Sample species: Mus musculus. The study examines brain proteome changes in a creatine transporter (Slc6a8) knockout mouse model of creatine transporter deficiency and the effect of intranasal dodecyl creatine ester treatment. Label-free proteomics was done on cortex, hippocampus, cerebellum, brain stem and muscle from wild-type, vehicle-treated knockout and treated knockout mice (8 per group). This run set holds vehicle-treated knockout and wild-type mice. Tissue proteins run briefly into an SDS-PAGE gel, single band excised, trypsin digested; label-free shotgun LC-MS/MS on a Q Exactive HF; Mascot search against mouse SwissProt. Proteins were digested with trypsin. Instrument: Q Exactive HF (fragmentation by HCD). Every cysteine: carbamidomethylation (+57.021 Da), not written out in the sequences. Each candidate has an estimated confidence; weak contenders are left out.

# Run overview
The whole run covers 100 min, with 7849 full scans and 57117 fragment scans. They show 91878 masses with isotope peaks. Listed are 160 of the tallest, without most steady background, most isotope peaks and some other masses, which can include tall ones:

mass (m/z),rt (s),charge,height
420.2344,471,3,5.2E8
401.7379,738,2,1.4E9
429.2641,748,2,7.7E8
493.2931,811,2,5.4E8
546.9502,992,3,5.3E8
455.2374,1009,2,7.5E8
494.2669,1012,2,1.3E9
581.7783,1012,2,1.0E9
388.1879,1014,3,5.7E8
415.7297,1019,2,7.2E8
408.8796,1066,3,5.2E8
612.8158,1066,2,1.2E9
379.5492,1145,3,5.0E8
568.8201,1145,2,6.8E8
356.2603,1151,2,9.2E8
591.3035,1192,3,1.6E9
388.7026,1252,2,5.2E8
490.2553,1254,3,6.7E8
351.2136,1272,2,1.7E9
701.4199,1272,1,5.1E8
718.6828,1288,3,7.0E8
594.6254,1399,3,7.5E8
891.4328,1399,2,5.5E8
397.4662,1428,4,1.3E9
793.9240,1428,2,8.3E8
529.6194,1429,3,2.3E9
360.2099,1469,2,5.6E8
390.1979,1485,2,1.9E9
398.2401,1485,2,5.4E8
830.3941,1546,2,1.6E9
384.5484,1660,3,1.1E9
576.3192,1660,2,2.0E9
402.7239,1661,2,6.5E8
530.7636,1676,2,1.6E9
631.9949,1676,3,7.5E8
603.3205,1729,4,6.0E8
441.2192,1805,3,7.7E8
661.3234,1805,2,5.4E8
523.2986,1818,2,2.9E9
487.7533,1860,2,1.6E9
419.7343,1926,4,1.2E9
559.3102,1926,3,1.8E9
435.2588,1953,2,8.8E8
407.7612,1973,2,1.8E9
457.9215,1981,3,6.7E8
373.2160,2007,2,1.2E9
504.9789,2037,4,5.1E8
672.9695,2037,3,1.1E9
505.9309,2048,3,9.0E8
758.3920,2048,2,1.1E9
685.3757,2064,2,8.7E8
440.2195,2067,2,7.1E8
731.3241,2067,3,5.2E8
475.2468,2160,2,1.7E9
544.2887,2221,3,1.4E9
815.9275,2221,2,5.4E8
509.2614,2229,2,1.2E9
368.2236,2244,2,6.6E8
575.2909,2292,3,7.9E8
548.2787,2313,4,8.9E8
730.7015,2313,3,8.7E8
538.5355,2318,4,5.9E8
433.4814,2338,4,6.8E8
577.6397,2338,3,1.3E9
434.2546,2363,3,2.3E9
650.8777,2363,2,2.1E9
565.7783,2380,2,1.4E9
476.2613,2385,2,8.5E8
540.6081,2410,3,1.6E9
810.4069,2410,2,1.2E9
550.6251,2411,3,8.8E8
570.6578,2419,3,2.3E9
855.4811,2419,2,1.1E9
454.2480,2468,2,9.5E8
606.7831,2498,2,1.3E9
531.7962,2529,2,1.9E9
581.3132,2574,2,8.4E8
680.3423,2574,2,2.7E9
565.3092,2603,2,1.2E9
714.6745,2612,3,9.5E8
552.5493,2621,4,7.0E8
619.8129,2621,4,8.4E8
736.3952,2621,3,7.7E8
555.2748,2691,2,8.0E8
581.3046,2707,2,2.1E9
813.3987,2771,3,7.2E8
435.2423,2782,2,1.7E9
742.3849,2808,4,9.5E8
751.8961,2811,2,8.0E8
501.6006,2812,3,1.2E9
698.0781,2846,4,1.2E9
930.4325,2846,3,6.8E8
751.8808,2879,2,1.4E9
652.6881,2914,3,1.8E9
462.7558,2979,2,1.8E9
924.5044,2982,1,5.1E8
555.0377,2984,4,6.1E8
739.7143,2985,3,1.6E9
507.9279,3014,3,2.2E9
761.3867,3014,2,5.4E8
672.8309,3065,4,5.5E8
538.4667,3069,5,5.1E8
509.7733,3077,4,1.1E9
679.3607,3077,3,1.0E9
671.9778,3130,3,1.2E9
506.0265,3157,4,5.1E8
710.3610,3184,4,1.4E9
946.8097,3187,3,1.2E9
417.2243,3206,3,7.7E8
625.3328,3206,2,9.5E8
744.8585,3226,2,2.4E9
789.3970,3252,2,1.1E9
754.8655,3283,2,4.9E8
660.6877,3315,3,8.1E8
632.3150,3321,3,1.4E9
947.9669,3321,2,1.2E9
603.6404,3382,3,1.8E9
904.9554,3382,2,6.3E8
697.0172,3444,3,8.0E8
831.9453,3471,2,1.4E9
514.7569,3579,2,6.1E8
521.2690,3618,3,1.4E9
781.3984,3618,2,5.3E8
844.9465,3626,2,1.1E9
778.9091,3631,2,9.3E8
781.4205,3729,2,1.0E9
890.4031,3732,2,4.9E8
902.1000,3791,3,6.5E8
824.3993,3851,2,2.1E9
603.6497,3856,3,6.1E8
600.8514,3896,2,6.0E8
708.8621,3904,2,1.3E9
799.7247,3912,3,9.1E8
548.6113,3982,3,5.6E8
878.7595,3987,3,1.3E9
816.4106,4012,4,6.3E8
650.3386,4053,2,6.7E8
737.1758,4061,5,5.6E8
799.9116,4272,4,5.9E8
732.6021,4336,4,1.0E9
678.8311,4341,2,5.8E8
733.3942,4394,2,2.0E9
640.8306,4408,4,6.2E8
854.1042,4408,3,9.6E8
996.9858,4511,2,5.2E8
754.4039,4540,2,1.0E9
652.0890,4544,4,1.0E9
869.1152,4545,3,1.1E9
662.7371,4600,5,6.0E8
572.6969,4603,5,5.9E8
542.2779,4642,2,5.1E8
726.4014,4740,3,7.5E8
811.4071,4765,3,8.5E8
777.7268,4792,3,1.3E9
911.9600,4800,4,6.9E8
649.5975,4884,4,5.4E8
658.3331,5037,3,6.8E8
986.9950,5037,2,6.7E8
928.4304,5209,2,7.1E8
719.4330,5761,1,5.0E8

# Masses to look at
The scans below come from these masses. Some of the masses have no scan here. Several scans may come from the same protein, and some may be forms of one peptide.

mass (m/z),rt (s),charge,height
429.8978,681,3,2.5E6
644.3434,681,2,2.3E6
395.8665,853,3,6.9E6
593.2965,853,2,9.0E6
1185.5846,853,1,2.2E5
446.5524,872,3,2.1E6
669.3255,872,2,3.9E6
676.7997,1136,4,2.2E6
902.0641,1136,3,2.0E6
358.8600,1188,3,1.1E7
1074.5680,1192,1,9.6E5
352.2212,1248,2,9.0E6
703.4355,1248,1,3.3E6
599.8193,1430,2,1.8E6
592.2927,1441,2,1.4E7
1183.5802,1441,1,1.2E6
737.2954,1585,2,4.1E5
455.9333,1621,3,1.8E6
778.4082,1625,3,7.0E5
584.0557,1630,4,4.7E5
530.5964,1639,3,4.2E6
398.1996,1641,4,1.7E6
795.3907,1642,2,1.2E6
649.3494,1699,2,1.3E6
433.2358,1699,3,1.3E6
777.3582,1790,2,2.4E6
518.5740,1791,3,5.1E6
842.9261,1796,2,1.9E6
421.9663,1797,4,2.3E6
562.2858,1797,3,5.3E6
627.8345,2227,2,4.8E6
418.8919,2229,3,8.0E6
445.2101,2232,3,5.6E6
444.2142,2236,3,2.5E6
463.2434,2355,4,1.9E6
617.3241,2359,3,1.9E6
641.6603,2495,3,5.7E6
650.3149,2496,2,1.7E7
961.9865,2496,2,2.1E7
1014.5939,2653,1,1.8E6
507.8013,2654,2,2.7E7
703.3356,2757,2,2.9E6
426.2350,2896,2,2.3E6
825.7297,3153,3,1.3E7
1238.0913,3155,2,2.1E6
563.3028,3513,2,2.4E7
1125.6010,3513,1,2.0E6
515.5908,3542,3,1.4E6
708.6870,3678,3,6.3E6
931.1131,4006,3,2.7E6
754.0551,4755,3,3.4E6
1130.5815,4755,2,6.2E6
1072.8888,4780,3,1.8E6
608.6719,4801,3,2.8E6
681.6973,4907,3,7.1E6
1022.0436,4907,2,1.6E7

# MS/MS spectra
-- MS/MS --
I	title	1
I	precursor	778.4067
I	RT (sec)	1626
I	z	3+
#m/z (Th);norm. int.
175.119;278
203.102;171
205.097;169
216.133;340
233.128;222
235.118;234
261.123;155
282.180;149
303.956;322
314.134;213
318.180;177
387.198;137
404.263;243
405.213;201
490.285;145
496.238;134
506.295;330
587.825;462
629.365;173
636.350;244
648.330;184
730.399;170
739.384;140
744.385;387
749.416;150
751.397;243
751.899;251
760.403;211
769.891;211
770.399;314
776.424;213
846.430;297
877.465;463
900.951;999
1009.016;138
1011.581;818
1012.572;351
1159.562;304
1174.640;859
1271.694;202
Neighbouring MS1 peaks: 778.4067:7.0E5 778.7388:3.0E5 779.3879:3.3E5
Peak labels: y1 +R 175.119, y3 +KT 404.263, y5 +ED 648.330, y6 +K 776.424, y7 +T 877.465, y10 +PTV 1174.640, y10++ 587.825, y13++ +PSE 744.385, y16++ +PSE 900.951, b2 +FG 205.097, b3 +L 318.180, b4 +S 405.213, b8 846.430, b11 +PSE 1159.562, b4-H2O 387.198, SK internal 216.133, PSE internal 314.134
Top hit: FGLSKPSEPSEPTVTKEDKTR
Conf.: firm
Not ruled out: none in contention
From: Titin (Ttn, A2ASS6)

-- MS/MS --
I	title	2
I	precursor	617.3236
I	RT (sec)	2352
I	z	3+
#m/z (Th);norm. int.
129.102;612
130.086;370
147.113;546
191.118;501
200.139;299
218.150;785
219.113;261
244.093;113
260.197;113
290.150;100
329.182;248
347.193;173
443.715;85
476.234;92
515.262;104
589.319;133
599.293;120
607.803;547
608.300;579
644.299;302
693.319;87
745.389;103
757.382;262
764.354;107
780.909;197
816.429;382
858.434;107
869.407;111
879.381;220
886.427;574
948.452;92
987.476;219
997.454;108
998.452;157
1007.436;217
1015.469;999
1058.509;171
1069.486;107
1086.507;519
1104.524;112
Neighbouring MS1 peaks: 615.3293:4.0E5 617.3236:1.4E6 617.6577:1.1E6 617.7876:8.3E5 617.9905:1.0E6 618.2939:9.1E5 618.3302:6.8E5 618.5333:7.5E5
Peak labels: y1 +K 147.113, y2 +L 260.197, y12++ 745.389, y13++ +A 780.909, y14++ +A 816.429, b2 +AF 219.113, b3 +A 290.150, y1-H2O 129.102, y1-NH3 130.086, b10-NH3 1086.507, a2 191.118
Top hit: AFAAQEDLEKTKEELK
Conf.: good
Not ruled out: none in contention
From: Radixin (Rdx, P26043)

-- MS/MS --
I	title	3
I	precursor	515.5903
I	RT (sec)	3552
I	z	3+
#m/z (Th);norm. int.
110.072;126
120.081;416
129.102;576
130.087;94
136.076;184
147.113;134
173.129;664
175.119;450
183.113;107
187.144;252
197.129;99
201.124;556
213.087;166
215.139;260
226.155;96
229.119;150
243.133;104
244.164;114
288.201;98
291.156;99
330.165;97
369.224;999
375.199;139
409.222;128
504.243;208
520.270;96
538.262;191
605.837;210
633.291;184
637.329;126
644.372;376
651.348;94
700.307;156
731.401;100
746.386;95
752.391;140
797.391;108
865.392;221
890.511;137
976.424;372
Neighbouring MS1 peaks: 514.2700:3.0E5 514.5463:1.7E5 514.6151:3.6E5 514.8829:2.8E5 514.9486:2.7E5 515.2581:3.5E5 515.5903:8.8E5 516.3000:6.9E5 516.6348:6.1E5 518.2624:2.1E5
Peak labels: y1 +R 175.119, y3 +PP 369.224, y5++ +PD 291.156, b2 +TV 201.124, b3 +E 330.165, b8 865.392, b2-H2O 183.113, a2 173.129
Top hit: TVELDVADVPDPPR with a sodium ion in place of a proton (+21.982 Da); the site is not settled
Conf.: tentative
Not ruled out: none in contention
From: Titin (Ttn, A2ASS6), if the peptide is right

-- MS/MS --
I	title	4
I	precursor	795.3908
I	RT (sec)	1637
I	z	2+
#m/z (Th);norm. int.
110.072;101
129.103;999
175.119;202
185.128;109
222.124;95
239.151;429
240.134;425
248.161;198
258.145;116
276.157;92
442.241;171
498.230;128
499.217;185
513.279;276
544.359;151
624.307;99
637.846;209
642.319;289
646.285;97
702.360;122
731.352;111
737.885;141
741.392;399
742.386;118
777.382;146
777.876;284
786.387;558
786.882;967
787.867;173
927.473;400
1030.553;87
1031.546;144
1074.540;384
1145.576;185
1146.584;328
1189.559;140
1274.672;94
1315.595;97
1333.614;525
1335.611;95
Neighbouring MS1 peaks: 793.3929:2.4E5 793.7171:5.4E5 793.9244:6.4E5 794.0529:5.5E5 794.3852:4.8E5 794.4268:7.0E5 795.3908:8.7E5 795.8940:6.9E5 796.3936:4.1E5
Peak labels: y2 +TK 248.161, y4 +GH 442.241, y5 +A 513.279, y6 +E 642.319, y7 +V 741.392, y8 +W 927.473, y9 +F 1074.540, y10 +D 1189.559, y12 +GS 1333.614, y13++ +K 731.352, y1-H2O 129.103, y6-H2O 624.307, y12-H2O 1315.595, b2-H2O 239.151, b2-NH3 240.134, b5-H2O 498.230, b5-NH3 499.217, b6-NH3 646.285, parent-H2O++ 786.387, parent-NH3++ 786.882, immonium H 110.072
Top hit: QKGSDFWVEAGHTK
Conf.: firm
Not ruled out: none in contention
From: Titin (Ttn, A2ASS6)

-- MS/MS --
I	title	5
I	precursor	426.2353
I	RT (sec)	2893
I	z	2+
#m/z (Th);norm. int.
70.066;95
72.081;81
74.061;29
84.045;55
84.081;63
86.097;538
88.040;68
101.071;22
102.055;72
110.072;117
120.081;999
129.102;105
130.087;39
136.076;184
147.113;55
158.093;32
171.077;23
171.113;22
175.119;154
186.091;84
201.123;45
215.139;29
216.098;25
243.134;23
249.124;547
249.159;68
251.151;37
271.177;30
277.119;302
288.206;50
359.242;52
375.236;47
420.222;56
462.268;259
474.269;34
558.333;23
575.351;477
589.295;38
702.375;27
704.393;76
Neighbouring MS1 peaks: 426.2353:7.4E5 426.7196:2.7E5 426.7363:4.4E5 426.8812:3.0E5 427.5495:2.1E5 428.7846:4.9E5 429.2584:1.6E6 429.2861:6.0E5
Peak labels: y1 +R 175.119, y2 +L 288.206, y3 +S 375.236, y4 +S 462.268, y5 +L 575.351, y6 +E 704.393, b2 +FE 277.119, y1-NH3 158.093, y2-NH3 271.177, a2 249.124, LS internal 201.123, EL-CO internal 215.139, EL internal 243.134, immonium E-H2O 84.045, immonium L/I 86.097, immonium E 102.055, immonium F 120.081
Top hit: FELSSLR
Conf.: firm
Not ruled out: none in contention
From: Titin (Ttn, A2ASS6)

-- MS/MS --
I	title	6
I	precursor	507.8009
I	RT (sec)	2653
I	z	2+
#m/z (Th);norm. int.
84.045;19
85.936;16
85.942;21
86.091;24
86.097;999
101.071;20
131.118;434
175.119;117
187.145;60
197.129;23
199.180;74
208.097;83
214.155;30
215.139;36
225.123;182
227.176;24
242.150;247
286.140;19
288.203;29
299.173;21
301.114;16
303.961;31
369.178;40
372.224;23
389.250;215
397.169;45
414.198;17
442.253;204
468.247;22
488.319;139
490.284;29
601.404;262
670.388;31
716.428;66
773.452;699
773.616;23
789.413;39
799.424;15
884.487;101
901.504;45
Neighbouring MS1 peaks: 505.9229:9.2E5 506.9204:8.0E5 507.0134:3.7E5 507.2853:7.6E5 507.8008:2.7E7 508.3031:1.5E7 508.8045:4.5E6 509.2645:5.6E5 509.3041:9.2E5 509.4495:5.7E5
Peak labels: y1 +R 175.119, y2 +I 288.203, y3 +T 389.250, y4 +V 488.319, y5 +L 601.404, y6 +D 716.428, y7 +G 773.452, y8 +Q 901.504, b2 +LQ 242.150, b3 +G 299.173, b4 +D 414.198, y3-NH3 372.224, y8-NH3 884.487, y8-H2O++ 442.253, b2-NH3 225.123, b4-NH3 397.169, a2 214.155, TI-CO internal 187.145, TI-H2O internal 197.129, TI internal 215.139, GDL internal 286.140, QGD internal 301.114, immonium Q-NH3 84.045, immonium L/I 86.097, immonium Q 101.071
Top hit: LQGDLVTIR
Conf.: firm
Not ruled out: none in contention
From: Titin (Ttn, A2ASS6)

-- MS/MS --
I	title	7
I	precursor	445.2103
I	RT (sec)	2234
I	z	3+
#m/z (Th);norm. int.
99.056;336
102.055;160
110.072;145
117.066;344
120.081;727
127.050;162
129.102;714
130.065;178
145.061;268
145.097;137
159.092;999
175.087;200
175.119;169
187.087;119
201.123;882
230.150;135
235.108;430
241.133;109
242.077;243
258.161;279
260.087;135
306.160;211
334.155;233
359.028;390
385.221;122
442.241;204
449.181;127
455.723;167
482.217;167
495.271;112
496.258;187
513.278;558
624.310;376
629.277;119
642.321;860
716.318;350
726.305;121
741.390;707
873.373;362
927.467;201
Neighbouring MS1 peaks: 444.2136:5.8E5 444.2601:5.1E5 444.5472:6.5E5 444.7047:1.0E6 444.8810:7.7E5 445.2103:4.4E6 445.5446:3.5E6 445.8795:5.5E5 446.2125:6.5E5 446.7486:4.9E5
Against scan 4, this peptide measures about 256.16 Da lighter. Recurring here: scan 4's y4, y5, y6, y7 and y8.
Peak labels: y3 +HTK 385.221, y4 +G 442.241, y5 +A 513.278, y6 +E 642.321, y7 +V 741.390, y8 +W 927.467, b2 +GS 145.061, b3 +D 260.087, y1-H2O 129.102, y2-H2O 230.150, y5-H2O 495.271, y6-H2O 624.310, y8-NH3++ 455.723, b2-H2O 127.050, b3-H2O 242.077, a2 117.066, FW-CO internal 306.160, FW internal 334.155, DFW internal 449.181, immonium E 102.055, immonium H 110.072, immonium F 120.081, immonium W 159.092
Top hit: GSDFWVEAGHTK
Conf.: firm
Not ruled out: none in contention
From: Titin (Ttn, A2ASS6)

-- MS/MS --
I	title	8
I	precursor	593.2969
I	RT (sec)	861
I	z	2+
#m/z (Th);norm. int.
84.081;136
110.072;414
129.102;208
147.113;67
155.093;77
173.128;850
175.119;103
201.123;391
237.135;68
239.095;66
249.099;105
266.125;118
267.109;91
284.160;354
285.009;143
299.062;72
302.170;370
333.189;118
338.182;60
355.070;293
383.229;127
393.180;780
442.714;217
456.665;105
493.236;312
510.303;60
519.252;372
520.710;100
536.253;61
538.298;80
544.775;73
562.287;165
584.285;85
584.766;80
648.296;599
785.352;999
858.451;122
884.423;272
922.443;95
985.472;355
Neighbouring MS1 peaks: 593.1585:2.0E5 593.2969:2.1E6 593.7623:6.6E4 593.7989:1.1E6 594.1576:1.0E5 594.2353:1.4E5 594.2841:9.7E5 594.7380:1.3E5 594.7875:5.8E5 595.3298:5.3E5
Peak labels: y1 +R 175.119, y3 +SA 333.189, y5 +GE 519.252, y6 +E 648.296, y7 +H 785.352, y7++ 393.180, y8 +V 884.423, y8++ 442.714, y9 +T 985.472, y9++ 493.236, b2 +SI 201.123, b3 +T 302.170, b5 +VH 538.298, b3-H2O 284.160, b4-H2O 383.229, a2 173.128, a5 510.303, parent-H2O++ 584.285, VH internal 237.135, HE-H2O internal 249.099, HE internal 267.109, TVH internal 338.182, immonium H 110.072
Top hit: SITVHEGESAR
Conf.: firm
Not ruled out: none in contention
From: Titin (Ttn, A2ASS6)

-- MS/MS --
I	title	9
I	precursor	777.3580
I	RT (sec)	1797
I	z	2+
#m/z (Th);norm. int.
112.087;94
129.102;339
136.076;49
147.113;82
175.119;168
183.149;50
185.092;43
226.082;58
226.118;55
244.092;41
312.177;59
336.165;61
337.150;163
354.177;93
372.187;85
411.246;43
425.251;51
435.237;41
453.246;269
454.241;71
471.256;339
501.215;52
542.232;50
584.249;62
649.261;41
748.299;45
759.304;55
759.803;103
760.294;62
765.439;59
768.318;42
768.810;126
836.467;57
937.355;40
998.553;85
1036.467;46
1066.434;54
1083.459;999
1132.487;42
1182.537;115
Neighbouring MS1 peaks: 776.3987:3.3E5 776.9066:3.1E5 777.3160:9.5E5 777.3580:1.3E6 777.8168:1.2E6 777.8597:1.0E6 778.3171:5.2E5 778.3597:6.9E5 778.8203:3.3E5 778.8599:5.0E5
Peak labels: y1 +K 147.113, y4 +CNY 584.249, y8 1083.459, y8++ 542.232, y9 +V 1182.537, b2 +EN 244.092, b3 +K 372.187, b4 +V 471.256, y1-H2O 129.102, y8-NH3 1066.434, b2-H2O 226.082, b3-H2O 354.177, b4-H2O 453.246, immonium Y 136.076
Top hit: ENKVPCLECNYK
Conf.: good
Not ruled out: none in contention
From: Titin (Ttn, A2ASS6)

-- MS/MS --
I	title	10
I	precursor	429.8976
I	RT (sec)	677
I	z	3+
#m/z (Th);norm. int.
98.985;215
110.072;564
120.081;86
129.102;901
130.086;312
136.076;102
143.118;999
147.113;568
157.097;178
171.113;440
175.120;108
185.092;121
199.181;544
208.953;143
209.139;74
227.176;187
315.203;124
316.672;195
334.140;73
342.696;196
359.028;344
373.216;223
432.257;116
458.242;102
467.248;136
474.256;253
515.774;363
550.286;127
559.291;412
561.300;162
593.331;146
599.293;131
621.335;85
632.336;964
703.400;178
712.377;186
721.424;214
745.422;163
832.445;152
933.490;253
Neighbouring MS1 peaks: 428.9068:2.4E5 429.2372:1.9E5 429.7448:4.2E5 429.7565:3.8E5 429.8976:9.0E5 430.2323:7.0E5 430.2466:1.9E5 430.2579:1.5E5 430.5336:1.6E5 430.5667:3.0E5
Peak labels: y1 +K 147.113, y4 +PTE 474.256, y6 +TK 703.400, y7 +E 832.445, y8 +T 933.490, y8++ 467.248, y9++ +P 515.774, y10++ +S 559.291, b2 +AV 171.113, y1-H2O 129.102, y1-NH3 130.086, y8-H2O++ 458.242, y10-H2O++ 550.286, a2 143.118
Top hit: AVSPTETKPTEK
Conf.: firm
Not ruled out: none in contention
From: Titin (Ttn, A2ASS6)

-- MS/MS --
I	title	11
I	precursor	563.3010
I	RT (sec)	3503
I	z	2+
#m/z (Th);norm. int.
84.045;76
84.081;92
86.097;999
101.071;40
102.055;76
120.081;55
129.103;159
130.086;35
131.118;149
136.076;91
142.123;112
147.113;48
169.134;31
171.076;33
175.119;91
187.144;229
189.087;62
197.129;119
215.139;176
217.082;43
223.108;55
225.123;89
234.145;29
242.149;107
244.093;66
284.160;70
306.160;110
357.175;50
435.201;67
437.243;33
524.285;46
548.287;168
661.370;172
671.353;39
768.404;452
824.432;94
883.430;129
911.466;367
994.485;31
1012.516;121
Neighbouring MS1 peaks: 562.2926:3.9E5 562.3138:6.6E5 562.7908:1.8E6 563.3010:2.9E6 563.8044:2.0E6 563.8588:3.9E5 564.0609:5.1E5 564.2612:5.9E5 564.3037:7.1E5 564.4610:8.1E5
Peak labels: y1 +R 175.119, y2 +M 306.160, y3 +E 435.201, y4 +L 548.287, y5 +L 661.370, y6 +Y 824.432, y7 +S 911.466, y8 +T 1012.516, b2 +IT 215.139, b2-H2O 197.129, b3-H2O 284.160, a2 187.144, TS-H2O internal 171.076, TS internal 189.087, immonium E-H2O 84.045, immonium L/I 86.097, immonium E 102.055, immonium Y 136.076
Top hit: ITSYLLEMR
Conf.: firm
Not ruled out: none in contention
From: Titin (Ttn, A2ASS6)
Likely co-fragmented peptide: LQDPFSVYR, 2+, precursor 562.79. Ions: b2 242.149, b3 357.175, y4 524.285, y5 671.353, y6 768.404, y7 883.430

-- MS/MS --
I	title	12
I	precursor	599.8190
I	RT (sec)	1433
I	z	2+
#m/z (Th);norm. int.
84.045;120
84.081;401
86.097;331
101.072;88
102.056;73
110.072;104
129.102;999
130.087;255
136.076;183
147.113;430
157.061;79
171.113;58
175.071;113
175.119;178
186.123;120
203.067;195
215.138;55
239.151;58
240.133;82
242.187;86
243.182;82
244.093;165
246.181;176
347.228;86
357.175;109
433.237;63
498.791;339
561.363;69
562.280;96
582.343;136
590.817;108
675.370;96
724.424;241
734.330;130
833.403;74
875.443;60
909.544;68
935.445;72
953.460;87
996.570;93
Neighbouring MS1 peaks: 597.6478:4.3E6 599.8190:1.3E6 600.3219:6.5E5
Peak labels: y1 +K 147.113, y2 +V 246.181, y3 +T 347.228, y5 +TL 561.363, y6 +Y 724.424, y8 +GK 909.544, y9 +S 996.570, y9++ 498.791, b2 +SD 203.067, b9 953.460, y1-H2O 129.102, y1-NH3 130.087, b9-H2O 935.445, a2 175.071, parent-H2O++ 590.817, GK internal 186.123, TL internal 215.138, immonium K-NH3 84.081, immonium L/I 86.097, immonium Y 136.076
Top hit: SDSGKYTLTVK
Conf.: firm
Not ruled out: none in contention
From: Titin (Ttn, A2ASS6)

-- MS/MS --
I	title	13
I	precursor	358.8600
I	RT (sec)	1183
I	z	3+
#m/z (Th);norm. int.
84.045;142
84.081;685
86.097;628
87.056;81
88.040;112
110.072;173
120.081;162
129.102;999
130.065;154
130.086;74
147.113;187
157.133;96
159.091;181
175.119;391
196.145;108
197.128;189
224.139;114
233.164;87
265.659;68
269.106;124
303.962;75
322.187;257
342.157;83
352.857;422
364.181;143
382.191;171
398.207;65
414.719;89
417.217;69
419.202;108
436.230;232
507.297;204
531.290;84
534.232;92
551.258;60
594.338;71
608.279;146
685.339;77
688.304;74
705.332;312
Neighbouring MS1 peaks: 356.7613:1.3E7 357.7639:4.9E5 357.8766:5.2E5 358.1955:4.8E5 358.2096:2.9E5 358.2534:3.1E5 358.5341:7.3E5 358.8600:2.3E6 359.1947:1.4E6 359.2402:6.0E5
Peak labels: y1 +R 175.119, y2 +F 322.187, y3 +N 436.230, y4 +D 551.258, y5 +G 608.279, y6 +P 705.332, y7++ +K 417.217, y3-NH3 419.202, y4-NH3 534.232, y6-NH3 688.304, b2-H2O 224.139, b5-NH3 507.297, parent-H2O+++ 352.857, KPGD internal 398.207, immonium Q-NH3 84.045, immonium K-NH3 84.081, immonium L/I 86.097, immonium N 87.056, immonium D 88.040, immonium F 120.081
Top hit: QLKPGDNFR
Conf.: firm
Not ruled out: none in contention
From: Titin (Ttn, A2ASS6)

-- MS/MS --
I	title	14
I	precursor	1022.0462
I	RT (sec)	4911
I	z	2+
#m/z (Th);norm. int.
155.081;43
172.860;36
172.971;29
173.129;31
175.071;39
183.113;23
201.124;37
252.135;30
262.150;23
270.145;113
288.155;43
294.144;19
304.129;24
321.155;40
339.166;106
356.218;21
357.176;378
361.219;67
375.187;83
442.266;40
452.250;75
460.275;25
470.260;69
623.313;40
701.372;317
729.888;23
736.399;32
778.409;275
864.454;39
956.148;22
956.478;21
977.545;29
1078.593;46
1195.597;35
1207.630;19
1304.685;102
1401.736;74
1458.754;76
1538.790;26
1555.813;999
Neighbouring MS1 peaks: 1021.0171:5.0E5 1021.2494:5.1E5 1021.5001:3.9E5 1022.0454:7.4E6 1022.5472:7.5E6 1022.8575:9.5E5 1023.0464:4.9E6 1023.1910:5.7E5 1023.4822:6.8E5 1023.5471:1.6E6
Peak labels: y2 +SR 262.150, y3 +V 361.219, y5 +FD 623.313, y6 +I 736.399, y7 +Q 864.454, y8 +L 977.545, y9 +T 1078.593, y10 +E 1207.630, y11 +P 1304.685, y12 +P 1401.736, y12++ 701.372, y13 +G 1458.754, y13++ 729.888, y14 +P 1555.813, y14++ 778.409, b2 +SS 175.071, b3 +I 288.155, b4 +S 375.187, y14-NH3 1538.790, b3-H2O 270.145, b4-H2O 357.176, b5-H2O 470.260, PG internal 155.081, SI-CO internal 173.129, SI-H2O internal 183.113, SI internal 201.124, PGP internal 252.135
Top hit: SSISIPGPPETLQIFDVSR
Conf.: firm
Not ruled out: none in contention
From: Titin (Ttn, A2ASS6)

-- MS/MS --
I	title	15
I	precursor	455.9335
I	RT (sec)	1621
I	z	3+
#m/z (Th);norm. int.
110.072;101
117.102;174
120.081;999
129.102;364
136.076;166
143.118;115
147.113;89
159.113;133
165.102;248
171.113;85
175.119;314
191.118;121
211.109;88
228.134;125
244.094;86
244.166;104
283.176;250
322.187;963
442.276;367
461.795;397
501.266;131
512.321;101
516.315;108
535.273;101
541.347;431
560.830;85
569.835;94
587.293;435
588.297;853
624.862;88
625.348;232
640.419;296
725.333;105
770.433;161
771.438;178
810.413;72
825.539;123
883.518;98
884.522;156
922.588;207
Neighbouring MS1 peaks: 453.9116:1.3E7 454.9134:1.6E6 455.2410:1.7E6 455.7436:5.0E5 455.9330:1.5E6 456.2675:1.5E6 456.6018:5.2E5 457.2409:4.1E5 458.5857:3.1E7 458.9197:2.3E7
Peak labels: y1 +R 175.119, y4 +GPI 442.276, y5 +V 541.347, y6 +V 640.419, y8 +GK 825.539, y9 +P 922.588, y9++ 461.795, y10++ +T 512.321, y11++ +D 569.835, b2 +VQ 228.134, y11-H2O++ 560.830, y12-H2O++ 624.862, y12-NH3++ 625.348, b2-NH3 211.109, PGK internal 283.176
Top hit: VQDTPGKVVGPIR
Conf.: firm
Not ruled out: none in contention
From: Titin (Ttn, A2ASS6)

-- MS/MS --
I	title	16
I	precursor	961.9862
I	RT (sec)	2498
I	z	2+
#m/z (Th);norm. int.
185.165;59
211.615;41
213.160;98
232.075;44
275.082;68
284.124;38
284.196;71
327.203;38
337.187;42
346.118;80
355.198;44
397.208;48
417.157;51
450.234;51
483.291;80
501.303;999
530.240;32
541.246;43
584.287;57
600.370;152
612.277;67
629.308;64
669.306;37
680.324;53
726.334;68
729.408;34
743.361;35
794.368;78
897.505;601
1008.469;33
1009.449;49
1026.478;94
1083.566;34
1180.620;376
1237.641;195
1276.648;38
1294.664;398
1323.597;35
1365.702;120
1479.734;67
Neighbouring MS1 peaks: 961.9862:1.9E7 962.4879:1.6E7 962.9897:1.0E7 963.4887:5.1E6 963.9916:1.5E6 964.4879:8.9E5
Peak labels: y5 501.303, y6 +V 600.370, y7 +E 729.408, y9 +PA 897.505, y11 +GE 1083.566, y12 +P 1180.620, y13 +G 1237.641, y14 +G 1294.664, y15 +A 1365.702, y16 +N 1479.734, b2 +VL 213.160, b3 +A 284.196, b6 +CNA 629.308, b14 1323.597, y5-H2O 483.291, y14-H2O 1276.648, b5-NH3 541.246, b6-NH3 612.277, b7-NH3 669.306, b11-NH3 1009.449, a2 185.165, AC internal 232.075, CN internal 275.082, PGE internal 284.124, ACN internal 346.118, VPGT internal 355.198, PAEV internal 397.208, ACNA internal 417.157
Top hit: VLACNAGGPGEPAEVPGTVK
Conf.: firm
Not ruled out: none in contention
From: Titin (Ttn, A2ASS6)

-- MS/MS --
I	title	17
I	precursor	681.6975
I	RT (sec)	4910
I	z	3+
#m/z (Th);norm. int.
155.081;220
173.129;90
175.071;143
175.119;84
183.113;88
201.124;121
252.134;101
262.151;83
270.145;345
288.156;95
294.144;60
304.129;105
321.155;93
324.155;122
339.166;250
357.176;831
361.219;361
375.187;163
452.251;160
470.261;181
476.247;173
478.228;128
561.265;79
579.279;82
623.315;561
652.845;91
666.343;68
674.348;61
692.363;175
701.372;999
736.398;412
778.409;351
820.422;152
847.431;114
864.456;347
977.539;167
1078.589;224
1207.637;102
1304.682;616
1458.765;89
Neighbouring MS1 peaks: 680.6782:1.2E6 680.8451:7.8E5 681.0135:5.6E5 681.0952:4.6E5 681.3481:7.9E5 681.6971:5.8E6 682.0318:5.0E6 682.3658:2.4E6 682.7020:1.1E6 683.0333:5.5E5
Same neutral mass as scan 14, in a different charge state and at about the same time. Shared peaks include that scan's y7, y8, y9, y10, y11, y12++, y13 and y14++.
Peak labels: y1 +R 175.119, y2 +S 262.151, y3 +V 361.219, y4 +D 476.247, y5 +F 623.315, y6 +I 736.398, y7 +Q 864.456, y8 +L 977.539, y9 +T 1078.589, y10 +E 1207.637, y11 +P 1304.682, y11++ 652.845, y12++ +P 701.372, y13 +G 1458.765, y14++ +P 778.409, b2 +SS 175.071, b3 +I 288.156, b4 +S 375.187, y7-NH3 847.431, y12-H2O++ 692.363, b3-H2O 270.145, b4-H2O 357.176, b5-H2O 470.261, PG internal 155.081, SI-CO internal 173.129, SI-H2O internal 183.113, SI internal 201.124, PGP internal 252.134, PPE internal 324.155, PGPPE internal 478.228, PGPPET internal 579.279, PPETLQ internal 666.343
Top hit: SSISIPGPPETLQIFDVSR
Conf.: firm
Not ruled out: none in contention
From: Titin (Ttn, A2ASS6)

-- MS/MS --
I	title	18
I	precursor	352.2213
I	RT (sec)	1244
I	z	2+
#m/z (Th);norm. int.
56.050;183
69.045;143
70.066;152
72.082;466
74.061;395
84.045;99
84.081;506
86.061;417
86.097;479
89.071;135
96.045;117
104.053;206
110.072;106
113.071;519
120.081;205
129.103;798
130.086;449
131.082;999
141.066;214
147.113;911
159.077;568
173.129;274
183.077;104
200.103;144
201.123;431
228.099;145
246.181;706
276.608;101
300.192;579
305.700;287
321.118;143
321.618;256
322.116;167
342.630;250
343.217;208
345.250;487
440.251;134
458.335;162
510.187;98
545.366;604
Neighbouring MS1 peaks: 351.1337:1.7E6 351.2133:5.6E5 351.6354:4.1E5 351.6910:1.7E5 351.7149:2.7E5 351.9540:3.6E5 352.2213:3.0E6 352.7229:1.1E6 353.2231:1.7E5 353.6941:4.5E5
Peak labels: y1 +K 147.113, y2 +V 246.181, y3 +V 345.250, y4 +L 458.335, y5 +S 545.366, b2 +GT 159.077, y1-H2O 129.103, y1-NH3 130.086, b2-H2O 141.066, b3-H2O 228.099, b5-H2O 440.251, a2 131.082, parent-H2O++ 343.217, SL-CO internal 173.129, SL internal 201.123, SLV internal 300.192, immonium V 72.082, immonium T 74.061, immonium K-NH3 84.081, immonium L/I 86.097
Top hit: GTSLVVK
Conf.: firm
Not ruled out: none in contention
From: Titin (Ttn, A2ASS6)

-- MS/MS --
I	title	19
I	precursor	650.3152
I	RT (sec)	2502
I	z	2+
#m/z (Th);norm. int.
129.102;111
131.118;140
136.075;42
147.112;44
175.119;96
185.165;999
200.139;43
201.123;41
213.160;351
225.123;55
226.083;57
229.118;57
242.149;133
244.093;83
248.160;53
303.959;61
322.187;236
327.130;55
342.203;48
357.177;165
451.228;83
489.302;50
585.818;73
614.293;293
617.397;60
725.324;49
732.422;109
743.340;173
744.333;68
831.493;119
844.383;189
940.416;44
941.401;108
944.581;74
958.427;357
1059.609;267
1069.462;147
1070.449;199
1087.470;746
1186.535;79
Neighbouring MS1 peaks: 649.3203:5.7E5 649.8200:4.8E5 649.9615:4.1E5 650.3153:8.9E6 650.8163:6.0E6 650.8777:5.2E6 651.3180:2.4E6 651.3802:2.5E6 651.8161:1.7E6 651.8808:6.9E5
Peak labels: y1 +R 175.119, y2 +F 322.187, y3 +E 451.228, y4 +Y 614.293, y5 +E 743.340, y6 +T 844.383, y7 +N 958.427, y8 +E 1087.470, y9 +V 1186.535, b2 +LV 213.160, b3 +E 342.203, y5-H2O 725.324, y7-H2O 940.416, y7-NH3 941.401, y8-H2O 1069.462, y8-NH3 1070.449, a2 185.165, VE-CO internal 201.123, EN-H2O internal 226.083, VE internal 229.118, EN internal 244.093, immonium Y 136.075
Top hit: LVENTEYEFR
Conf.: firm
Not ruled out: none in contention
From: Titin (Ttn, A2ASS6)
Likely co-fragmented peptide: LQDLVDKLQTK, 2+, precursor 650.88. Ions: y1 147.112, b2 242.149, y2 248.160, b3 357.177, y4 489.302, y5 617.397, y6 732.422, y7 831.493, y8 944.581, y9 1059.609

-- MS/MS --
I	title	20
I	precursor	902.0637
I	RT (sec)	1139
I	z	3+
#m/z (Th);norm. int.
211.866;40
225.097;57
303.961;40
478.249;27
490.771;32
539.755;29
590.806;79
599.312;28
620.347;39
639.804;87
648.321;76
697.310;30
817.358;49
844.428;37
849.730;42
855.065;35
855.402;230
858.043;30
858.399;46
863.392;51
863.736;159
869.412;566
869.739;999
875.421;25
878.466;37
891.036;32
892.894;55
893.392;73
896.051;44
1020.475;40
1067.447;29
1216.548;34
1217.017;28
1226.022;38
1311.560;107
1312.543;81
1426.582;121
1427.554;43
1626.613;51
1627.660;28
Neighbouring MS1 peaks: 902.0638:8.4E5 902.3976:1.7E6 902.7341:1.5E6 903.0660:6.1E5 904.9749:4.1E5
Peak labels: y5 599.312, y8++ +RRS[Phospho] 539.755, y10++ +AE 639.804, y11++ +D 697.310, b2 +SH 225.097, b4 +PR 478.249, b11 1311.560, b12 +D 1426.582, y8-H3PO4++ 490.771, y10-H3PO4++ 590.806, y11-H3PO4++ 648.321, b21-H3PO4++ 1216.548, parent-H2O+++ 896.051
Top hit: SHPRPAEEYEDDAERRS[Phospho]PTPER
Conf.: good
Not ruled out: none in contention
From: Titin (Ttn, A2ASS6)

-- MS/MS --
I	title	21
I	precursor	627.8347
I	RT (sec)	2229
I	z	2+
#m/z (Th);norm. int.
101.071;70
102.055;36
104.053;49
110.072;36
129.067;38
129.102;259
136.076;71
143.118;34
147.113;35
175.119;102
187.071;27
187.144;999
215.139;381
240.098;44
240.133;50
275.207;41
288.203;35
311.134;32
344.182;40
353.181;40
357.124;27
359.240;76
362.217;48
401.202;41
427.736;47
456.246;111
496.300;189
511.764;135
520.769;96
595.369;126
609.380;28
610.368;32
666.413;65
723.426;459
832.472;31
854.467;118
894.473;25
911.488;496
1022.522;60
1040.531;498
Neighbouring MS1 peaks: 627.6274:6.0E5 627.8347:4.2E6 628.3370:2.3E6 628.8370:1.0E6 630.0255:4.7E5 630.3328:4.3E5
Peak labels: y1 +R 175.119, y2 +L 288.203, y3 +A 359.240, y4 +H 496.300, y5 +V 595.369, y7 +GA 723.426, y7++ 362.217, y8 +M 854.467, y8++ 427.736, y9 +G 911.488, y9++ 456.246, y10 +E 1040.531, y10++ 520.769, b2 +TL 215.139, b3 +E 344.182, b4 +G 401.202, y10-H2O 1022.522, y10-H2O++ 511.764, a2 187.144, GA-CO internal 101.071, GA internal 129.067, EG internal 187.071, immonium E 102.055, immonium M 104.053, immonium H 110.072
Top hit: TLEGMGAVHALR
Conf.: firm
Not ruled out: none in contention
From: Titin (Ttn, A2ASS6)

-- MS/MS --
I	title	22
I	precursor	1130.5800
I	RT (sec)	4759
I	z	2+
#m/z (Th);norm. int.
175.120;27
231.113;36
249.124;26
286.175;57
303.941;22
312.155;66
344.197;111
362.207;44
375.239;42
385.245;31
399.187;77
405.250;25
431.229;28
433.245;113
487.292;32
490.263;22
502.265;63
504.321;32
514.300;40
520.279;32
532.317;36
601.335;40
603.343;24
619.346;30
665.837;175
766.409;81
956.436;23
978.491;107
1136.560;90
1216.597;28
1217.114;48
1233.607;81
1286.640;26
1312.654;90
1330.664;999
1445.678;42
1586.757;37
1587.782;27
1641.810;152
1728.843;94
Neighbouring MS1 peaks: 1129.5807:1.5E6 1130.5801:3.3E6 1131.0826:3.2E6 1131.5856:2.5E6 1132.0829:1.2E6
Peak labels: y1 +R 175.120, y3 +VT 375.239, y4 +D 490.263, y5 +I 603.343, y6 +Y 766.409, y8 +PD 978.491, y10 +GT 1136.560, y11 +P 1233.607, y12 +P 1330.664, y12++ 665.837, y13 +D 1445.678, y15 +PV 1641.810, y16 +S 1728.843, b2 +FT 249.124, b3 +L 362.207, b4 +A 433.245, b5 +V 532.317, b6 +S 619.346, y11-NH3 1216.597, y12-H2O 1312.654, b2-H2O 231.113, b3-H2O 344.197, b5-H2O 514.300, b6-H2O 601.335, a4 405.250, a5 504.321, TLA internal 286.175, PVD internal 312.155, TLAV internal 385.245, SPVD internal 399.187
Top hit: FTLAVSPVDPPGTPDYIDVTR
Conf.: firm
Not ruled out: none in contention
From: Titin (Ttn, A2ASS6)

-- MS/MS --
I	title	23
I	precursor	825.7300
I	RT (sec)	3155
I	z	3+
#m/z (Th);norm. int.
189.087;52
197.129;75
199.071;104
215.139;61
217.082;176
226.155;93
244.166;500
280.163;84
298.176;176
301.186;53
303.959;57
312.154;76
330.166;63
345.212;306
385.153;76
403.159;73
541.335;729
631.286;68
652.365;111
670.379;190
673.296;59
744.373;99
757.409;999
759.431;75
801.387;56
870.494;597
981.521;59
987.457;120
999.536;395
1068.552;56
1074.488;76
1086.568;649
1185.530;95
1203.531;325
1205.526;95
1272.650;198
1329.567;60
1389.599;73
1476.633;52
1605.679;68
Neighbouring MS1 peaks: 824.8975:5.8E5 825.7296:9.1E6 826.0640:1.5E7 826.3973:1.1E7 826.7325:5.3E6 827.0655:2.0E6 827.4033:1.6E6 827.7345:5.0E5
Peak labels: y2 +PK 244.166, y3 +T 345.212, y5 +PV 541.335, y6 +E 670.379, y7 +S 757.409, y8 +I 870.494, y9 +E 999.536, y10 +S 1086.568, y11 +W 1272.650, b5 631.286, b6 +L 744.373, b7 +G 801.387, b9 +GE 987.457, b10 +S 1074.488, b11 +E 1203.531, b12 +W 1389.599, b13 +S 1476.633, b14 +E 1605.679, y2-H2O 226.155, y6-H2O 652.365, y9-H2O 981.521, y10-H2O 1068.552, b11-H2O 1185.530, ES-CO internal 189.087, PV internal 197.129, ES-H2O internal 199.071, ES internal 217.082, PVT internal 298.176, SEI-H2O internal 312.154, SEI internal 330.166, SEW-H2O internal 385.153, SEW internal 403.159
Top hit: VKCENLGGESEWSEISEPVTPK
Conf.: firm
Not ruled out: none in contention
From: Titin (Ttn, A2ASS6)

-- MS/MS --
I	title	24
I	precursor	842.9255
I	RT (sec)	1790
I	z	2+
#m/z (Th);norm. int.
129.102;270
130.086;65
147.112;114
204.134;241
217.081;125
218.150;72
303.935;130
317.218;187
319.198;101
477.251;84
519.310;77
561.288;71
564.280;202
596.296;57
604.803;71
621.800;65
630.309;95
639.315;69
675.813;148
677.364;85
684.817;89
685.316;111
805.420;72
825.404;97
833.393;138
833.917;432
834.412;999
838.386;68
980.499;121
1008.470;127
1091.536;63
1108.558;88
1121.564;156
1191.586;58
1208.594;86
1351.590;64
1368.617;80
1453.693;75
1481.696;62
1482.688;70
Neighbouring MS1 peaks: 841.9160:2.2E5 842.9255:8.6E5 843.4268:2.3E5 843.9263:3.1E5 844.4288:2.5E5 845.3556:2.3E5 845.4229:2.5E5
Peak labels: y1 +K 147.112, y2 +G 204.134, y3 +I 317.218, y4 +C 477.251, y5 +S 564.280, y6 +L 677.364, b7 838.386, b9 +GI 1008.470, b10 +L 1121.564, b10++ 561.288, b11 +S 1208.594, b11++ 604.803, b12 +C 1368.617, b12++ 684.817, b13 +I 1481.696, y1-H2O 129.102, y1-NH3 130.086, b11-NH3 1191.586, b11-NH3++ 596.296, b12-NH3 1351.590, b12-H2O++ 675.813, parent-H2O++ 833.917, parent-NH3++ 834.412, b12++ M+1 685.316, b13 M+1 1482.688
Top hit: QASHREEGILSCIGK
Conf.: firm
Not ruled out: none in contention
From: Titin (Ttn, A2ASS6)

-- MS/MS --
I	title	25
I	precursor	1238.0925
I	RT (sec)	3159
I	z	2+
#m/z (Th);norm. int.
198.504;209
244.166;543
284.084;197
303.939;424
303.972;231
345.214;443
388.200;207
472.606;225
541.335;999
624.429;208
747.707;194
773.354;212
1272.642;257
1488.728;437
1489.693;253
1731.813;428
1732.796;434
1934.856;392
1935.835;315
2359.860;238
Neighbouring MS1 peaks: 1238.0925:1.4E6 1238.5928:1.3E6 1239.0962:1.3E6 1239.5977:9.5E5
Same neutral mass as scan 23, at another charge and at about the same time. Shared peaks include that scan's y2, y3, y5 and y11.
Peak labels: y2 +PK 244.166, y3 +T 345.214, y5 +PV 541.335, y11 1272.642, y13 +SE 1488.728, y16 +GGE 1731.813, b3 +VKC 388.200, b17 1934.856
Top hit: VKCENLGGESEWSEISEPVTPK
Conf.: good
Not ruled out: none in contention
From: Titin (Ttn, A2ASS6)

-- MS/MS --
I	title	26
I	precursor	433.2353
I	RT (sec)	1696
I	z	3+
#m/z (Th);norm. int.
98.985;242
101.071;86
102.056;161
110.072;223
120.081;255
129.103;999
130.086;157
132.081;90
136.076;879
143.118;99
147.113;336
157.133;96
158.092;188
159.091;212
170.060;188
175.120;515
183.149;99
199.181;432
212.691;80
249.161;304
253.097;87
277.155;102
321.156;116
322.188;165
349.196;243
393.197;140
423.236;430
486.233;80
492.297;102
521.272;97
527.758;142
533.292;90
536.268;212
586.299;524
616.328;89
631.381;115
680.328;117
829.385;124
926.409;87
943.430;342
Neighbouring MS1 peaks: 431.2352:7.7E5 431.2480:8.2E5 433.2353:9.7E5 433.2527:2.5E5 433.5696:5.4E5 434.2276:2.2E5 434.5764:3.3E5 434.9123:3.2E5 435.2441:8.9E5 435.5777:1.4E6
Peak labels: y1 +R 175.120, y2 +F 322.188, y3 +T 423.236, y4 +Y 586.299, y6 +NE 829.385, y7 +N 943.430, y8++ +K 536.268, y1-NH3 158.092, y7-NH3 926.409, y8-NH3++ 527.758, a2 199.181, KNNE internal 486.233, immonium E 102.056, immonium F 120.081, immonium Y 136.076
Top hit: LIKNNEYTFR
Conf.: firm
Not ruled out: none in contention
From: Titin (Ttn, A2ASS6)

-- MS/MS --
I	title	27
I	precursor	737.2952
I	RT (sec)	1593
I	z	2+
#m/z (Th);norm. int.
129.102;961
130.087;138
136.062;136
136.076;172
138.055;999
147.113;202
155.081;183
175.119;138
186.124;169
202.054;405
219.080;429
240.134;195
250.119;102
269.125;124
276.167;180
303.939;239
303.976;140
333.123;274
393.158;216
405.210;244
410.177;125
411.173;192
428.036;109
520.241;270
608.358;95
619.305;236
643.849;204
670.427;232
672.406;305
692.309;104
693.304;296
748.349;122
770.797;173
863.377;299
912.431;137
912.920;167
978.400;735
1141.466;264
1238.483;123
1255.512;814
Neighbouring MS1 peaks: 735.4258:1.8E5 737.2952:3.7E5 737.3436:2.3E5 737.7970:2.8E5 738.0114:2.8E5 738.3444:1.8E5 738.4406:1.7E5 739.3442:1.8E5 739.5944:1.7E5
Peak labels: y1 +R 175.119, y2 +T 276.167, y3 +E 405.210, y4 +D 520.241, y5 +V 619.305, y6 +E 748.349, y7 +D 863.377, y8 +D 978.400, y9 +Y 1141.466, y10 +N 1255.512, b2 +AM[Oxidation] 219.080, b3 +N 333.123, y10-NH3 1238.483, b2-CH4SO 155.081, b3-CH4SO 269.125, immonium Y 136.076
Top hit: AM[Oxidation]NYDDEVDETR
Conf.: firm
Not ruled out: none in contention
From: Titin (Ttn, A2ASS6)

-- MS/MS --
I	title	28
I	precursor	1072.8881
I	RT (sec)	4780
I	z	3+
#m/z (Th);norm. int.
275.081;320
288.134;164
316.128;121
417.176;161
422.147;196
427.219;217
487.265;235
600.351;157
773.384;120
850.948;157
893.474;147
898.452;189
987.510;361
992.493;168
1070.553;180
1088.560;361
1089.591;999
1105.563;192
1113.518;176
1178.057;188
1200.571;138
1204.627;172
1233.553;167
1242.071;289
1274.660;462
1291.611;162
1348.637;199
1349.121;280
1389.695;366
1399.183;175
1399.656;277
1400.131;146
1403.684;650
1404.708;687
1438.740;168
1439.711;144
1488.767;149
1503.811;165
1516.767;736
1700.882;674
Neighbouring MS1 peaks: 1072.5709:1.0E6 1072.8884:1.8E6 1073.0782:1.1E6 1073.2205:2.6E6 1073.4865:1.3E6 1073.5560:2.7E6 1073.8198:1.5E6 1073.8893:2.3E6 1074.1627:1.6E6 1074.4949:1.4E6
Peak labels: y7 893.474, y9 +PV 1089.591, y13 1389.695, y16 +PTI 1700.882, y16++ 850.948, b7 773.384, b9 +TI 987.510, b10 +T 1088.560, b12 +WE 1403.684, b13 +I 1516.767, b10-H2O 1070.553, a13 1488.767, TW internal 288.134, WE internal 316.128, TWE internal 417.176, PTID internal 427.219
Top hit: EVSRDSVTITWEIPTIDGGAPVNNYIIEK
Conf.: good
Not ruled out: none in contention
From: Titin (Ttn, A2ASS6)

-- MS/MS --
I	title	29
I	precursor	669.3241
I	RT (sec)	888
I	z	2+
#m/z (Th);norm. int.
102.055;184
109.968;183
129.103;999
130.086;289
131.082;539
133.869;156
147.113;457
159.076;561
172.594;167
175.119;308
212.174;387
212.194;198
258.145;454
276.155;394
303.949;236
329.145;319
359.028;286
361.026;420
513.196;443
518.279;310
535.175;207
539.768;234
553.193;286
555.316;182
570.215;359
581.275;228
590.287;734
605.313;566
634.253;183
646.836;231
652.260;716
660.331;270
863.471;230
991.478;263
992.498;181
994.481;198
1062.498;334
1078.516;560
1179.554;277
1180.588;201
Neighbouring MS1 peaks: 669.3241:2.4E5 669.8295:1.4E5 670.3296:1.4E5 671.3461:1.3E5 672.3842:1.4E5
Peak labels: y1 +K 147.113, y2 +E 276.155, y4 +LE 518.279, y5 +S 605.313, y8 +EEK 991.478, y9 +S 1078.516, y9++ 539.768, y10 +T 1179.554, y10++ 590.287, b2 +SA 159.076, b10 1062.498, y1-H2O 129.103, y1-NH3 130.086, y2-H2O 258.145, y10-H2O++ 581.275, b4-H2O 329.145, a2 131.082, parent-H2O++ 660.331, immonium E 102.055
Top hit: SATSEEKSLEEK
Conf.: firm
Not ruled out: none in contention
From: Titin (Ttn, A2ASS6)

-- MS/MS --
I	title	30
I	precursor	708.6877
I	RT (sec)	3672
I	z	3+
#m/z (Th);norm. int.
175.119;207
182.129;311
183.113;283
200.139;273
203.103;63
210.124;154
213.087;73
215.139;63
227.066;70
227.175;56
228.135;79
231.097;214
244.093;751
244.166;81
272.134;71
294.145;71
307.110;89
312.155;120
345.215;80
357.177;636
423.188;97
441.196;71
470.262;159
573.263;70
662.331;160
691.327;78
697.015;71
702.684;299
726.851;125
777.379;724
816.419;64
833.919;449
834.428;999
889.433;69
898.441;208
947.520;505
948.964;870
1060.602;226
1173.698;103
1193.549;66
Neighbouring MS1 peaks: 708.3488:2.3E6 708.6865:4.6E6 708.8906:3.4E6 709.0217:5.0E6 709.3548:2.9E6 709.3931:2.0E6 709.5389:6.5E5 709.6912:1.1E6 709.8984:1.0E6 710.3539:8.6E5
Peak labels: y1 +R 175.119, y10++ 662.331, y11++ +E 726.851, y12++ +T 777.379, y13++ +I 833.919, y14++ +E 898.441, y15++ +T 948.964, b2 +QV 228.135, y9-NH3 1193.549, y14-H2O++ 889.433, b2-H2O 210.124, b3-NH3 312.155, b4-NH3 441.196, a2 200.139, parent-H2O+++ 702.684, TE-CO internal 203.103, TE-H2O internal 213.087, IT internal 215.139, TE internal 231.097
Top hit: QVTEITEIEEEYEISRR
Conf.: good
Not ruled out: none in contention
From: Titin (Ttn, A2ASS6)
Likely co-fragmented peptide: DQLLLGPTYATPK, 2+, precursor 708.89. Ions: b2 244.093, y2 244.166, y3 345.215, b3 357.177, b4 470.262, y9 947.520, y10 1060.602

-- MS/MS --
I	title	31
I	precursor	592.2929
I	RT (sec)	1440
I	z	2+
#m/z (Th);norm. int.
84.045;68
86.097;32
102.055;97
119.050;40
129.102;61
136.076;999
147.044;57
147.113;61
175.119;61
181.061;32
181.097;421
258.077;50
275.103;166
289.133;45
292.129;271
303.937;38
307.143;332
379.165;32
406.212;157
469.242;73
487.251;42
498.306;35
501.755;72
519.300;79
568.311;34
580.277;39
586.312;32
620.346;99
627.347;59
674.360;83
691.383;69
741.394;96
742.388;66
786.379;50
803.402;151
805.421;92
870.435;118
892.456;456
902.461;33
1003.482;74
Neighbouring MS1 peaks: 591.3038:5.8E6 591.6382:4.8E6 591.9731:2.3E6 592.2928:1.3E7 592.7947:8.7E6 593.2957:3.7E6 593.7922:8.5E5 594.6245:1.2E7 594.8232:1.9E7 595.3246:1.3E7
Peak labels: y1 +K 147.113, y2 +C 307.143, y3 +V 406.212, y4 +L 519.300, y5 +T 620.346, y6 +A 691.383, y7 +N 805.421, y8 +S 892.456, b2 +YQ 292.129, b3 +S 379.165, y1-H2O 129.102, y2-H2O 289.133, y6-NH3 674.360, y9-NH3 1003.482, y9-H2O++ 501.755, b2-NH3 275.103, immonium Q-NH3 84.045, immonium L/I 86.097, immonium Y 136.076
Top hit: YQSNATLVCK
Conf.: firm
Not ruled out: none in contention
From: Titin (Ttn, A2ASS6)
Likely co-fragmented peptide: VRELENEVENEQKR, 3+, precursor 591.30. Ions: y1 175.119, b4 498.306, b5 627.347, b6 741.394, y6 803.402, b7 870.435

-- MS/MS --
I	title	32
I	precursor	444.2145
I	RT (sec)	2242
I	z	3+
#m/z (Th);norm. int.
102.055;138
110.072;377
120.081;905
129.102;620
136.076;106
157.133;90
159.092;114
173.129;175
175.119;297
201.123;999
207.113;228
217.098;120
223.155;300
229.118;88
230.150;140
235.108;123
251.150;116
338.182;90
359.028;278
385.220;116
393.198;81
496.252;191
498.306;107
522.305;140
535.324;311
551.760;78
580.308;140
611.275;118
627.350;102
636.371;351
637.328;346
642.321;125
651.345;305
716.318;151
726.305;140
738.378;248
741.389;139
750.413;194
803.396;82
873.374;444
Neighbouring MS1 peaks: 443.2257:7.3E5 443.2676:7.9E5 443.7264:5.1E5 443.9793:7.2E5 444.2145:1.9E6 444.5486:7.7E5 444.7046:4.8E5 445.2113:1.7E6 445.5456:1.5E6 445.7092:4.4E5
Peak labels: y1 +R 175.119, y2 +Y 338.182, y4 +GT 496.252, y5 +D 611.275, y6 +D 726.305, y7 +F 873.374, y9++ +TK 551.760, b2 +DI 229.118, a2 201.123, immonium F 120.081, immonium Y 136.076
Top hit: DITKFDDGTYR
Conf.: firm
Not ruled out: none in contention
From: Titin (Ttn, A2ASS6)

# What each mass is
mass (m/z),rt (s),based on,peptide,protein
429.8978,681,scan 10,AVSPTETKPTEK,Ttn
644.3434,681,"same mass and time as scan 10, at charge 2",AVSPTETKPTEK,Ttn
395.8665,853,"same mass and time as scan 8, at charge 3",SITVHEGESAR,Ttn
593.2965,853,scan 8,SITVHEGESAR,Ttn
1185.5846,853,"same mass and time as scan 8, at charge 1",SITVHEGESAR,Ttn
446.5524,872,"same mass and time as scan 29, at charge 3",SATSEEKSLEEK,Ttn
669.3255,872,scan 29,SATSEEKSLEEK,Ttn
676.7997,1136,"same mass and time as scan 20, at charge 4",SHPRPAEEYEDDAERRS[Phospho]PTPER,Ttn
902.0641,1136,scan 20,SHPRPAEEYEDDAERRS[Phospho]PTPER,Ttn
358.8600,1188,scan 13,QLKPGDNFR,Ttn
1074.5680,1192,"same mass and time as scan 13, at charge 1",QLKPGDNFR,Ttn
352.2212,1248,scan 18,GTSLVVK,Ttn
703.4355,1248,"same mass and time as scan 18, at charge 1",GTSLVVK,Ttn
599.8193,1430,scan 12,SDSGKYTLTVK,Ttn
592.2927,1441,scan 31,YQSNATLVCK,Ttn
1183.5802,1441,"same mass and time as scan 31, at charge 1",YQSNATLVCK,Ttn
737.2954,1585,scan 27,AM[Oxidation]NYDDEVDETR,Ttn
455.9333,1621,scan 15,VQDTPGKVVGPIR,Ttn
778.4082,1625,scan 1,FGLSKPSEPSEPTVTKEDKTR,Ttn
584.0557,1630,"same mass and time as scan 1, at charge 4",FGLSKPSEPSEPTVTKEDKTR,Ttn
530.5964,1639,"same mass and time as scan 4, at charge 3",QKGSDFWVEAGHTK,Ttn
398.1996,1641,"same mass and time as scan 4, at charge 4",QKGSDFWVEAGHTK,Ttn
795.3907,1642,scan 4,QKGSDFWVEAGHTK,Ttn
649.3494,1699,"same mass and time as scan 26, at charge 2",LIKNNEYTFR,Ttn
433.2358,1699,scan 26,LIKNNEYTFR,Ttn
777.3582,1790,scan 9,ENKVPCLECNYK,Ttn
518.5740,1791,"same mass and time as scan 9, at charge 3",ENKVPCLECNYK,Ttn
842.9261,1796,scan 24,QASHREEGILSCIGK,Ttn
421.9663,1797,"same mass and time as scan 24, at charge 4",QASHREEGILSCIGK,Ttn
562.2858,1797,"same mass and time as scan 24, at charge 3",QASHREEGILSCIGK,Ttn
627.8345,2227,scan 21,TLEGMGAVHALR,Ttn
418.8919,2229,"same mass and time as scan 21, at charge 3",TLEGMGAVHALR,Ttn
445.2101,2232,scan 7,GSDFWVEAGHTK,Ttn
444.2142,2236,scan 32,DITKFDDGTYR,Ttn
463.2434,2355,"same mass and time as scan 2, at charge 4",AFAAQEDLEKTKEELK,Rdx
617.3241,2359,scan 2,AFAAQEDLEKTKEELK,Rdx
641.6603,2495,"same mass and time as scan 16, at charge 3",VLACNAGGPGEPAEVPGTVK,Ttn
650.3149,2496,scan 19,LVENTEYEFR,Ttn
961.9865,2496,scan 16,VLACNAGGPGEPAEVPGTVK,Ttn
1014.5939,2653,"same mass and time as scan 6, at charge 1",LQGDLVTIR,Ttn
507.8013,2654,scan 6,LQGDLVTIR,Ttn
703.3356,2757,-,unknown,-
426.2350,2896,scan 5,FELSSLR,Ttn
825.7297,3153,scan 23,VKCENLGGESEWSEISEPVTPK,Ttn
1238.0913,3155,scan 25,VKCENLGGESEWSEISEPVTPK,Ttn
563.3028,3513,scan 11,ITSYLLEMR,Ttn
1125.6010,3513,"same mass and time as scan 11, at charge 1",ITSYLLEMR,Ttn
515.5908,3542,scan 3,"TVELDVADVPDPPR and a sodium ion in place of a proton (+21.982 Da), position not fixed by the fragments (only a guess)","Ttn, if the peptide is right"
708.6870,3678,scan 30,QVTEITEIEEEYEISRR,Ttn
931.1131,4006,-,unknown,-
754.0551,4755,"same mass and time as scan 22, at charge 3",FTLAVSPVDPPGTPDYIDVTR,Ttn
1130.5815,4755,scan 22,FTLAVSPVDPPGTPDYIDVTR,Ttn
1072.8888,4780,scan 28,EVSRDSVTITWEIPTIDGGAPVNNYIIEK,Ttn
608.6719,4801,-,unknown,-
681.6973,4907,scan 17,SSISIPGPPETLQIFDVSR,Ttn
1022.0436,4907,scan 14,SSISIPGPPETLQIFDVSR,Ttn

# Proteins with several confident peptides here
- Scans 1, 4, 5, 6, 7, 8, 9, 10, 11, 12, 13, 14, 15, 16, 17, 18, 19, 20, 21, 22, 23, 24, 25, 26, 27, 28, 29, 30, 31 and 32: 28 peptides of Titin (Ttn, A2ASS6). These scans cover residues 29637-29657, 29837-29849, 30366-30388, 30397-30406, 30679-30690, 30841-30849, 30902-30912, 30993-31002, 31337-31365, 31716-31734, 31896-31915, 32073-32079, 32688-32709, 32730-32739, 32819-32830, 32989-33021, 33186-33194, 33419-33429, 33924-33930, 34029-34045, 34081-34102, 34327-34338, 34358-34368, 34486-34497 and 34887-34901 of its 35213 residues. Scan 3 may belong here too.